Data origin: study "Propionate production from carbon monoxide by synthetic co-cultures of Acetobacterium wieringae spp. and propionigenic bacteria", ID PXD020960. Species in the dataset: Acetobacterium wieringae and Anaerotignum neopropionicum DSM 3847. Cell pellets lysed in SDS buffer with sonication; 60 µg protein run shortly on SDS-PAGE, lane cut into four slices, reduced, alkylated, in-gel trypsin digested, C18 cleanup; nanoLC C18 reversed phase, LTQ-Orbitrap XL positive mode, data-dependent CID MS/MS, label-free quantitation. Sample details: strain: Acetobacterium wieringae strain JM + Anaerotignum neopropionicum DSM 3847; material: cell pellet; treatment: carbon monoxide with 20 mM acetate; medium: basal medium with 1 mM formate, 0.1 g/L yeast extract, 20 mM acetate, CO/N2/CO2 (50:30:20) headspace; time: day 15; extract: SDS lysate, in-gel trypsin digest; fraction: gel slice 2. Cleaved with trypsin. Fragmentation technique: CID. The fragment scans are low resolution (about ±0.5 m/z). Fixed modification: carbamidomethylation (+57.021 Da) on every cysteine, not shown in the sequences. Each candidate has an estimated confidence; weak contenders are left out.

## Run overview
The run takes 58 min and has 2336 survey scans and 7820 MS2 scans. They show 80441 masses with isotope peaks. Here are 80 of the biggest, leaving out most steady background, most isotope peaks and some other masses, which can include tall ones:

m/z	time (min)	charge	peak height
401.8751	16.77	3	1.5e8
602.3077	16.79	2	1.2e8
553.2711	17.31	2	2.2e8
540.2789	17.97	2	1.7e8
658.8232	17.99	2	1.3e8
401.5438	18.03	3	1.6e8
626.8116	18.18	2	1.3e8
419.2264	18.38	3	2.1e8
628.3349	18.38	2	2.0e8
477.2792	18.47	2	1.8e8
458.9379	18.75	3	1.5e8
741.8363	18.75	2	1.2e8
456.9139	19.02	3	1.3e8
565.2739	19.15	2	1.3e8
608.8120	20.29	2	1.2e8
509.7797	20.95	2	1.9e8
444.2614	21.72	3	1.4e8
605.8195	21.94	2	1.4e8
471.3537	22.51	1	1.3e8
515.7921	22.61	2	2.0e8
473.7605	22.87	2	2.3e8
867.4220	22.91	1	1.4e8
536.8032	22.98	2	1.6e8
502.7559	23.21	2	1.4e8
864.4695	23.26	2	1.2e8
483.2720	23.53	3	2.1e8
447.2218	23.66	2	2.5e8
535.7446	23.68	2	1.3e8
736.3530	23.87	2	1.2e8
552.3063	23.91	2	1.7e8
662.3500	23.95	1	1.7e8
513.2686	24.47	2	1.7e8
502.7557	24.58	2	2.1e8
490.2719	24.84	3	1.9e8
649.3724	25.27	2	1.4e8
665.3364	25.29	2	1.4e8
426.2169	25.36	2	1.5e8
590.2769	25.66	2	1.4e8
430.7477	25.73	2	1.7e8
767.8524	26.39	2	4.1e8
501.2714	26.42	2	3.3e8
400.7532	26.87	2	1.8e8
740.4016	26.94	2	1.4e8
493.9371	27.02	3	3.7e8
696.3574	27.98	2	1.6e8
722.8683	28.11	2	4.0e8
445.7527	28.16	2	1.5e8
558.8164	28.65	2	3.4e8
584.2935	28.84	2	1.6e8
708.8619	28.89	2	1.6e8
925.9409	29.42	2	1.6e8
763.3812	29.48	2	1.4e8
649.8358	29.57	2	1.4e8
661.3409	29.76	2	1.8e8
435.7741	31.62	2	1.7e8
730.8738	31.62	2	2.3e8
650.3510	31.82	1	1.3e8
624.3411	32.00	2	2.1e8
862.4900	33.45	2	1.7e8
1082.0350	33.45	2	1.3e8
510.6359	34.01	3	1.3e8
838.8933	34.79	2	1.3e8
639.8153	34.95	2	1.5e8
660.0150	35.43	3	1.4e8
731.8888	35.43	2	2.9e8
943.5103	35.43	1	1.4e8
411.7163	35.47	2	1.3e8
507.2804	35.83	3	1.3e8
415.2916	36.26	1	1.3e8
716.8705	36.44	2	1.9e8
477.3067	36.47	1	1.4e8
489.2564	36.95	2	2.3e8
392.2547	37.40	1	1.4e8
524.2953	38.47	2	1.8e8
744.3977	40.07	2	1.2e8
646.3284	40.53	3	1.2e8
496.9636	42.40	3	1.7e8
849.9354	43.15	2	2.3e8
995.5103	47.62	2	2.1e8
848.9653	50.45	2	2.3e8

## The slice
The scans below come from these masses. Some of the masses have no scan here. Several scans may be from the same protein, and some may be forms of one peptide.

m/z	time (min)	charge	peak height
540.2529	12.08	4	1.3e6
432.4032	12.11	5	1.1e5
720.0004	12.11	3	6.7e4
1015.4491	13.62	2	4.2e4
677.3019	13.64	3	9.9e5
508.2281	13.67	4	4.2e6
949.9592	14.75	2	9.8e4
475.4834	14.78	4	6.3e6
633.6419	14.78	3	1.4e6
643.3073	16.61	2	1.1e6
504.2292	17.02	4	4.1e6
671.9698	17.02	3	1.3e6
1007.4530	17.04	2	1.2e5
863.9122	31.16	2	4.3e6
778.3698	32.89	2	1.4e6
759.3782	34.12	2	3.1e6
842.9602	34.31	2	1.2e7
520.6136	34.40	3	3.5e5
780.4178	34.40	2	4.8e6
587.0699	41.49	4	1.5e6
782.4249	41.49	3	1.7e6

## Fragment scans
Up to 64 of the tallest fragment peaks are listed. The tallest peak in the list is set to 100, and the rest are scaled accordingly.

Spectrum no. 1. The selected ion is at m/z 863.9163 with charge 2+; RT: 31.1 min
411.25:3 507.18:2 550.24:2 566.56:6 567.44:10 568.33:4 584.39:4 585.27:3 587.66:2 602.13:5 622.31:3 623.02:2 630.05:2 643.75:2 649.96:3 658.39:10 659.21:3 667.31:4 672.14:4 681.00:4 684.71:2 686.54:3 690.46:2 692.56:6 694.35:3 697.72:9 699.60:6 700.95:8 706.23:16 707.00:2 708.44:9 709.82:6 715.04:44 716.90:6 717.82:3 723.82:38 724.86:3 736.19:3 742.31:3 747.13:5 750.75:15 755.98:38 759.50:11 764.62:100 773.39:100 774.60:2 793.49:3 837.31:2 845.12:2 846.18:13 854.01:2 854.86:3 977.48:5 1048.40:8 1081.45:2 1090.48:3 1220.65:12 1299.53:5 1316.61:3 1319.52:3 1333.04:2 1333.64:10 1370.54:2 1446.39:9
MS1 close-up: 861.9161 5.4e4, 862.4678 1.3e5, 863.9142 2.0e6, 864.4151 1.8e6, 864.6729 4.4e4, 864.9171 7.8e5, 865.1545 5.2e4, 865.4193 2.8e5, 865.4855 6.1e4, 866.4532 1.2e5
Rank 1: GQGNAGPNHGSAGDLLVY [0.99]
From: Chaperone protein DnaJ (dnaJ, A0ABY6HJB6, Acetobacterium wieringae)
Assignments:
411.25 → b5-NH3
622.31 → y5
658.39 → b15-H2O++
715.04 → b16-H2O++
723.82 → b16++
750.75 → y7
764.62 → b17-H2O++
773.39 → b17++
837.31 → y8
977.48 → b11
1048.40 → b12
1220.65 → b14
1316.61 → b15-NH3
1333.64 → b15

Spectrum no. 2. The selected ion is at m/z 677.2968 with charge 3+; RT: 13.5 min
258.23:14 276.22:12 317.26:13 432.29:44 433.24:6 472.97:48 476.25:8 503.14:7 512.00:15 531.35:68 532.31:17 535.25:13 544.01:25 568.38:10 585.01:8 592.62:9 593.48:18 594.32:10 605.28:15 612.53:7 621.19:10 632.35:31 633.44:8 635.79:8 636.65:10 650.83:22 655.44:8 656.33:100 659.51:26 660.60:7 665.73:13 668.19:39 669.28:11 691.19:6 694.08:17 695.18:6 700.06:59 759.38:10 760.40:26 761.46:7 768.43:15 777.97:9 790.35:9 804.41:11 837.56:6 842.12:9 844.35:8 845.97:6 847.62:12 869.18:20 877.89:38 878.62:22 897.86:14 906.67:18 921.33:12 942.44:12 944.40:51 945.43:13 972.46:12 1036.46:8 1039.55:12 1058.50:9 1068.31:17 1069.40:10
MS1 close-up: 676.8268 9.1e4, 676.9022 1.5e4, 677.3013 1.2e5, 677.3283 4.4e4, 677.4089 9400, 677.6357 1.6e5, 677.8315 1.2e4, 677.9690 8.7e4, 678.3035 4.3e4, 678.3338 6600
Rank 1: AM(ox)EFHPDKNPGNAEAEEK [0.90]
From: Chaperone protein DnaJ (dnaJ, A0ABY6HJB6, Acetobacterium wieringae)
Assignments:
258.23 → y2-H2O
276.22 → y2
472.97 → y9++
476.25 → y4
544.01 → b9++
585.01 → y11-H2O++
592.62 → b10++
605.28 → y5
621.19 → b11++
632.35 → b5
633.44 → b5 isotope
700.06 → y13++
768.43 → y14++
777.97 → b14++
790.35 → y7
804.41 → b15-H2O++
842.12 → y15++
844.35 → b7
877.89 → b16++
906.67 → y16++
942.44 → b17++
944.40 → y9
945.43 → y9 isotope
972.46 → b8
1058.50 → y10

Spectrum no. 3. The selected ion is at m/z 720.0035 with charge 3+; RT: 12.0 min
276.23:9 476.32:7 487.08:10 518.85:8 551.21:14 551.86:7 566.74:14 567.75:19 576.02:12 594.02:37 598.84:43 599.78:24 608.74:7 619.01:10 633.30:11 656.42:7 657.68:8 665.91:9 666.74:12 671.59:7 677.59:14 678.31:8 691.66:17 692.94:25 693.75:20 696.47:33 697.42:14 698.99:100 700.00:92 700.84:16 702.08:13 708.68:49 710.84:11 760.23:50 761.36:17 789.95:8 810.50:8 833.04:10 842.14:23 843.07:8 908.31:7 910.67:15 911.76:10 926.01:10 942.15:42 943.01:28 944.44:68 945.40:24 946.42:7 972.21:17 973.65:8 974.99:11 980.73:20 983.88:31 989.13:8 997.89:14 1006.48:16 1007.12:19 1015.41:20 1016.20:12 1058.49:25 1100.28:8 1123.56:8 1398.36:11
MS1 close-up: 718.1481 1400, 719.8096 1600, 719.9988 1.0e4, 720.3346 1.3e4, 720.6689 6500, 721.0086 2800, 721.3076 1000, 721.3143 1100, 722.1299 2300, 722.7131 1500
Relative to scan 2, the neutral mass is about 128.12 Da heavier. The peaks in common include that scan's y2, y9 and y10. Shifted by that mass, divided by the ion's charge: scan 2's b5 to 760.23 (b6 here), b7 to 972.21 (b8 here), b8 to 1100.28 (b9 here), b10++ to 656.42 (b11++ here), b16++ to 942.15 (b17++ here).
Rank 1: KAM(ox)EFHPDKNPGNAEAEEK [0.99]
From: Chaperone protein DnaJ (dnaJ, A0ABY6HJB6, Acetobacterium wieringae)
Assignments:
276.23 → y2
518.85 → b14+++
551.21 → b9++
594.02 → y11++
598.84 → b10-H2O++ or y16-H2O+++
656.42 → b11++
677.59 → y18+++
760.23 → b6
761.36 → b6 isotope
833.04 → b15-H2O++ or y15-H2O++
842.14 → y15++ or b15++
942.15 → b17++
944.44 → y9
945.40 → y9 isotope
972.21 → b8
1006.48 → b18++ or y18-H2O++
1015.41 → y18++
1058.49 → y10
1100.28 → b9

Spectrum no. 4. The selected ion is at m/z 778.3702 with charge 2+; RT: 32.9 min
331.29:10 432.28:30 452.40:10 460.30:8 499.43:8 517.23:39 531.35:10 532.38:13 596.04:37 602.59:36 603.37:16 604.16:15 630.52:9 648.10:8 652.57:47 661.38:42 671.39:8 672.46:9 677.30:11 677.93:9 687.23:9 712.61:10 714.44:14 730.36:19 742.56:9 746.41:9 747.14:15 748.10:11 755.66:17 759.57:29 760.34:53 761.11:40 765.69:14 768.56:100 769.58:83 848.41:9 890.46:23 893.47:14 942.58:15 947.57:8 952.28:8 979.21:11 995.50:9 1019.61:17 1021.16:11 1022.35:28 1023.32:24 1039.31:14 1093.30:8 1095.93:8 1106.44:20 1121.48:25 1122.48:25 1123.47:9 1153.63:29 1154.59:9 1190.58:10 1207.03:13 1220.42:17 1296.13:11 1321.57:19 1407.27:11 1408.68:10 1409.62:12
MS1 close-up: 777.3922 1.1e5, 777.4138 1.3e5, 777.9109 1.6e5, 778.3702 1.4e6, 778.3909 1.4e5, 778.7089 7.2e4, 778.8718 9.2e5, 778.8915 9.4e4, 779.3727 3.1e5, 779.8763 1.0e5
Rank 1: AYTNSEEMIGEALK [0.99]
From: Aldo/keto reductase (FXB42_09080, A0A5D0WP76, Acetobacterium wieringae)
Assignments:
331.29 → y3
460.30 → y4
517.23 → y5
630.52 → y6
648.10 → b6-H2O
661.38 → y12++
890.46 → y8
1019.61 → y9
1022.35 → b9-NH3
1039.31 → b9
1106.44 → y10
1220.42 → y11
1321.57 → y12
1409.62 → b13

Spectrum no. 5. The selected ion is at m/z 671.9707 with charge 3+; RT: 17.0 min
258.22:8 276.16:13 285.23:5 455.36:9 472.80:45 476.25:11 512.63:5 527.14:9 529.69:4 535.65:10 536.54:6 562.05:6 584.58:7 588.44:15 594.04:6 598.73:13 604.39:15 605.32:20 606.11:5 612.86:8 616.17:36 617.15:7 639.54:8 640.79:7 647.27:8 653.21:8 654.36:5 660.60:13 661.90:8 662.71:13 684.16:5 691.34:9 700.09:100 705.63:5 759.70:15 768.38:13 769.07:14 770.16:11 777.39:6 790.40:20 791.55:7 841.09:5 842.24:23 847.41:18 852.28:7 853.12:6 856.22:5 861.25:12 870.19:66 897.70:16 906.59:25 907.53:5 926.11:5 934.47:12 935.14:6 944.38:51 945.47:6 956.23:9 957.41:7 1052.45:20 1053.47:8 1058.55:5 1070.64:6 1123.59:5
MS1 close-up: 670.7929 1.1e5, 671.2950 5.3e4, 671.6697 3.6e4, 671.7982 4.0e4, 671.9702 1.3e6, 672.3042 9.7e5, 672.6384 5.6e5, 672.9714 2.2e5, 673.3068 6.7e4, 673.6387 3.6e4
Compared with scan 2, this peptide measures about 15.98 Da lighter. Shared peaks include that scan's y7, y9, y9++, y10, y13++, y14++, y15++ and y16++. Moved by the same mass, divided by the ion's charge: that scan's b5 to 616.17, b9++ to 535.65, b11++ to 612.86, b16++ to 870.19, b17++ to 934.47.
Rank 1: AMEFHPDKNPGNAEAEEK [0.99]
From: Chaperone protein DnaJ (dnaJ, A0ABY6HJB6, Acetobacterium wieringae)
Assignments:
258.22 → y2-H2O
276.16 → y2
472.80 → y9++
476.25 → y4
529.69 → y10++
535.65 → b9++
594.04 → y11++
605.32 → y5
612.86 → b11++
616.17 → b5
617.15 → b5 isotope
700.09 → y13++
768.38 → y14++
790.40 → y7
791.55 → y7 isotope
842.24 → y15++
847.41 → y8
870.19 → b16++
906.59 → y16++
934.47 → b17++
944.38 → y9
945.47 → y9 isotope
1052.45 → b9-H2O
1058.55 → y10

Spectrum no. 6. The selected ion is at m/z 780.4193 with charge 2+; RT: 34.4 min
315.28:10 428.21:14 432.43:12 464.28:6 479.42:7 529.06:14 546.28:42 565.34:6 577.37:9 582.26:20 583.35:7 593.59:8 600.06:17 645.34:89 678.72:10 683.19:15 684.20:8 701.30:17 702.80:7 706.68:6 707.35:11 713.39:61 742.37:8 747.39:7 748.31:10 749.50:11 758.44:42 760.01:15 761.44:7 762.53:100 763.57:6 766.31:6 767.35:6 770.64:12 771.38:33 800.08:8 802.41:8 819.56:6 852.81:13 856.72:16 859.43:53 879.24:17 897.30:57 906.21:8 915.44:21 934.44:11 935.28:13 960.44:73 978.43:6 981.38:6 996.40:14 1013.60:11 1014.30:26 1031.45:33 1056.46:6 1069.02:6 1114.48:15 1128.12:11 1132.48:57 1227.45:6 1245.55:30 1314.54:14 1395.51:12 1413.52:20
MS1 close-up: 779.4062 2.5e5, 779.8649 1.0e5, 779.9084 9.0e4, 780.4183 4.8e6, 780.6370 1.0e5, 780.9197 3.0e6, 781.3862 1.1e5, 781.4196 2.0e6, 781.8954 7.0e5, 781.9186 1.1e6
Rank 1: NAELTATTIVNDAVK [0.99]
From: Ribonuclease Y (rny, A0A1F2PHB9, Acetobacterium wieringae)
Assignments:
315.28 → b3
428.21 → b4
529.06 → b5
546.28 → y5
582.26 → b6-H2O
600.06 → b6
645.34 → y6
683.19 → b7-H2O
701.30 → b7
758.44 → y7
771.38 → prec-H2O++
802.41 → b8
859.43 → y8
897.30 → b9-H2O
915.44 → b9
960.44 → y9
996.40 → b10-H2O
1014.30 → b10
1031.45 → y10
1114.48 → y11-H2O
1132.48 → y11
1227.45 → y12-H2O
1245.55 → y12
1314.54 → b13
1395.51 → b14-H2O
1413.52 → b14

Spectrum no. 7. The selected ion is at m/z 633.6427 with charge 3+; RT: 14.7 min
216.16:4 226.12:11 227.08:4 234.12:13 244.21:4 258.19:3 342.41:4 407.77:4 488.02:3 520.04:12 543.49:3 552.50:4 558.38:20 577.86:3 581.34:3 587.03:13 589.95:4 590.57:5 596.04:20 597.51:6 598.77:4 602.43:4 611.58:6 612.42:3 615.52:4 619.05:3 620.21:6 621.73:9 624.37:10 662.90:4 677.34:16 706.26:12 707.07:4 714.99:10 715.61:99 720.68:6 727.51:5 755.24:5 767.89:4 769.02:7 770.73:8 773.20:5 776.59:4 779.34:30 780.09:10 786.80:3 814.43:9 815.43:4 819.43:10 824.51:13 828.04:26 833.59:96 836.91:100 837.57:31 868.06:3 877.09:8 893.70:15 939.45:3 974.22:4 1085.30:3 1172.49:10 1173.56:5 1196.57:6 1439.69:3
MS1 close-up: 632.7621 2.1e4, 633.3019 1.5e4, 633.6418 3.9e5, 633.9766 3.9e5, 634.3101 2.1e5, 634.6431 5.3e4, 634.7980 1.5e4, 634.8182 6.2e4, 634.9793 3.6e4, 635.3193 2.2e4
Rank 1: IIDKPCPTCHGSGLESK [0.99]
From: Chaperone protein DnaJ (dnaJ, A0ABY6HJB6, Acetobacterium wieringae)
Assignments:
216.16 → y2-H2O
234.12 → y2
407.77 → y8++
520.04 → y14+++
543.49 → b9++
558.38 → y15+++
577.86 → y11-H2O++
587.03 → y11++
596.04 → y16+++
620.21 → y6
677.34 → y7
706.26 → y13-H2O++
715.61 → y13++
727.51 → b6
769.02 → b14++
779.34 → y14++
814.43 → y8
815.43 → y8 isotope
824.51 → b7 or b15-H2O++
828.04 → y15-H2O++
833.59 → b15++
836.91 → y15++
877.09 → b16++
893.70 → y16++
1172.49 → y11
1173.56 → y11 isotope

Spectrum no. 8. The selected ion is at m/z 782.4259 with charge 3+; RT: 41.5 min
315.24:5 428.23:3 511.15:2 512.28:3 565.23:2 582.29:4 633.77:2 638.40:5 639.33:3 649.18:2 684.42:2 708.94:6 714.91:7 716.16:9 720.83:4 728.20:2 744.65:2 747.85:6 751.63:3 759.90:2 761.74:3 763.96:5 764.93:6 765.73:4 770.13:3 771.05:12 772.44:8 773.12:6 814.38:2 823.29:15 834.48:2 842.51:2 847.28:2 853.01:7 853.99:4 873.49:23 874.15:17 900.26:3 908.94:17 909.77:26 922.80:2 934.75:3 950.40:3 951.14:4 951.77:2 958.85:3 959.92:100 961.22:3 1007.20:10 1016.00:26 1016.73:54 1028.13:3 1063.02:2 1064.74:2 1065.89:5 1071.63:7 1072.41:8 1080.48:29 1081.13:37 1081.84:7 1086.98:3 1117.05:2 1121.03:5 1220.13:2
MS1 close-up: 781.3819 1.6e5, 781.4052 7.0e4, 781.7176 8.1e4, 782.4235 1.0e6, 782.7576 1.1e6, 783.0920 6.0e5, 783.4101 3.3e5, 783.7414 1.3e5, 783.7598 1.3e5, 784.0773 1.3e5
Rank 1: NAELTATTIVNDAVKEGETLKK [0.90]
From: Ribonuclease Y (rny, A0A1F2PHB9, Acetobacterium wieringae)
Assignments:
315.24 → b3
428.23 → b4
512.28 → b5-NH3
582.29 → b6-H2O
716.16 → y13++
772.44 → y14++
823.29 → y15++
873.49 → y16++
908.94 → y17++
959.92 → y18++
1007.20 → y19-H2O++
1016.00 → y19++
1072.41 → y20-NH3++
1080.48 → y20++

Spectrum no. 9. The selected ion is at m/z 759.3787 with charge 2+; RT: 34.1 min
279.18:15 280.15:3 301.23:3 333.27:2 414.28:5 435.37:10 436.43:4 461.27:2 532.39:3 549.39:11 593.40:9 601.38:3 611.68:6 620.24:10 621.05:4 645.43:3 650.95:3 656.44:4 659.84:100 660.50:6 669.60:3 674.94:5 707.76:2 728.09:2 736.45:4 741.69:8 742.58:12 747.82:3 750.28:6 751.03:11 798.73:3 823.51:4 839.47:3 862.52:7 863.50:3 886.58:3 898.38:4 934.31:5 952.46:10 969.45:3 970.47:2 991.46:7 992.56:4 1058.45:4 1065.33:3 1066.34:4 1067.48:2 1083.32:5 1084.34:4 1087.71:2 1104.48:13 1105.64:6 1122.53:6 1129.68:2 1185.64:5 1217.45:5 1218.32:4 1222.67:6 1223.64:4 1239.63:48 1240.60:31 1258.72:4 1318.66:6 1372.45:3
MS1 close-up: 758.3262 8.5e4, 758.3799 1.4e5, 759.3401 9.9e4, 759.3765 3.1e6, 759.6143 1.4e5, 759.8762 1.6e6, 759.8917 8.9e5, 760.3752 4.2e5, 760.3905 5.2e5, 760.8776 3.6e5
Rank 1: NWILENQANRPY [0.99]
From: Ketol-acid reductoisomerase (NADP(+)) (ilvC, A0A1F2PJ06, Acetobacterium wieringae)
Assignments:
279.18 → y2
301.23 → b2
414.28 → b3
435.37 → y3
549.39 → y4
620.24 → y5
621.05 → y5 isotope
656.44 → b5
659.84 → b11-H2O++
862.52 → y7
863.50 → y7 isotope
898.38 → b7
952.46 → b8-NH3
969.45 → b8
970.47 → b8 isotope
991.46 → y8
992.56 → y8 isotope
1104.48 → y9
1105.64 → y9 isotope
1222.67 → b10-NH3
1223.64 → b10-NH3 isotope
1239.63 → b10
1240.60 → b10 isotope
1318.66 → b11-H2O

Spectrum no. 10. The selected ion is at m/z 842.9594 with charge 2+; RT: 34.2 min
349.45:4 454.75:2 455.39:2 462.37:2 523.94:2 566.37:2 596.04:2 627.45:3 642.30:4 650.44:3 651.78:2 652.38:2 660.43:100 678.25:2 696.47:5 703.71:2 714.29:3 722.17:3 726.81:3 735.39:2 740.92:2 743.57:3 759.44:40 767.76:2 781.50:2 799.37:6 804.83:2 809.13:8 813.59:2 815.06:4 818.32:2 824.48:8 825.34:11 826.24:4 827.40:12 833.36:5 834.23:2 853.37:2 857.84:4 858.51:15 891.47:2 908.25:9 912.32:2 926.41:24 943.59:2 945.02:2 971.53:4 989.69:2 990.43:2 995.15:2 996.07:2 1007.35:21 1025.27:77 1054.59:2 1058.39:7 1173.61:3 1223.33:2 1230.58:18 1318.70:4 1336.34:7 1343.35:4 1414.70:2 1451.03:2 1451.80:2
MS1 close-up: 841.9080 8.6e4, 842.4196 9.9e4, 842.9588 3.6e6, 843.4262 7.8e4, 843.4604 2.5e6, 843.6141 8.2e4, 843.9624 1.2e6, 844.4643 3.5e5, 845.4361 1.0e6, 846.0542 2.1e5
Rank 1: AQAALGDSIVVPTIDSK [0.99]
From: Chaperone protein DnaJ (dnaJ, A0ABY6HJB6, Acetobacterium wieringae)
Assignments:
642.30 → y6-H2O
660.43 → y6
714.29 → b8
743.57 → y15++
759.44 → y7
799.37 → a9
809.13 → b9-H2O
827.40 → b9
858.51 → y8
908.25 → b10-H2O
926.41 → b10
971.53 → y9
1007.35 → b11-H2O
1025.27 → b11
1173.61 → y11
1230.58 → y12
1318.70 → b14-H2O
1414.70 → y14
1451.80 → b15

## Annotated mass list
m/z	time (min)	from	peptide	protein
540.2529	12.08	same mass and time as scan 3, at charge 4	KAM(ox)EFHPDKNPGNAEAEEK	dnaJ
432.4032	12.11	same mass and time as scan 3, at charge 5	KAM(ox)EFHPDKNPGNAEAEEK	dnaJ
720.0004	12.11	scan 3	KAM(ox)EFHPDKNPGNAEAEEK	dnaJ
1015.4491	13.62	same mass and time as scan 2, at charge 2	AM(ox)EFHPDKNPGNAEAEEK	dnaJ
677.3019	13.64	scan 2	AM(ox)EFHPDKNPGNAEAEEK	dnaJ
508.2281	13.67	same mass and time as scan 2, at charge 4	AM(ox)EFHPDKNPGNAEAEEK	dnaJ
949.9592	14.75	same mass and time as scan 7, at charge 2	IIDKPCPTCHGSGLESK	dnaJ
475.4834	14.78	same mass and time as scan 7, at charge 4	IIDKPCPTCHGSGLESK	dnaJ
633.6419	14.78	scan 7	IIDKPCPTCHGSGLESK	dnaJ
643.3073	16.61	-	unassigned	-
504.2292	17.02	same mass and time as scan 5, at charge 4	AMEFHPDKNPGNAEAEEK	dnaJ
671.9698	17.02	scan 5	AMEFHPDKNPGNAEAEEK	dnaJ
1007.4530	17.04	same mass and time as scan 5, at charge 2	AMEFHPDKNPGNAEAEEK	dnaJ
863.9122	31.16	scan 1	GQGNAGPNHGSAGDLLVY	dnaJ
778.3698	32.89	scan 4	AYTNSEEMIGEALK	Aldo/keto reductase (A0A5D0WP76)
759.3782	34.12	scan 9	NWILENQANRPY	ilvC
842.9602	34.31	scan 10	AQAALGDSIVVPTIDSK	dnaJ
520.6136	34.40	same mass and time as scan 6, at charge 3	NAELTATTIVNDAVK	rny
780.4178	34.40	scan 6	NAELTATTIVNDAVK	rny
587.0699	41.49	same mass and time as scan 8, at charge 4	NAELTATTIVNDAVKEGETLKK	rny
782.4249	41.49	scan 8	NAELTATTIVNDAVKEGETLKK	rny

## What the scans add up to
- Scans 1, 2, 3, 5, 7 and 10: 5 peptides of Chaperone protein DnaJ (dnaJ, A0ABY6HJB6, Acetobacterium wieringae). These scans cover residues 29-47, 206-222, 244-261 and 286-302 of its 390 residues.
- Scans 6 and 8: 2 peptides of Ribonuclease Y (rny, A0A1F2PHB9, Acetobacterium wieringae). These scans cover residues 36-57 of its 514 residues.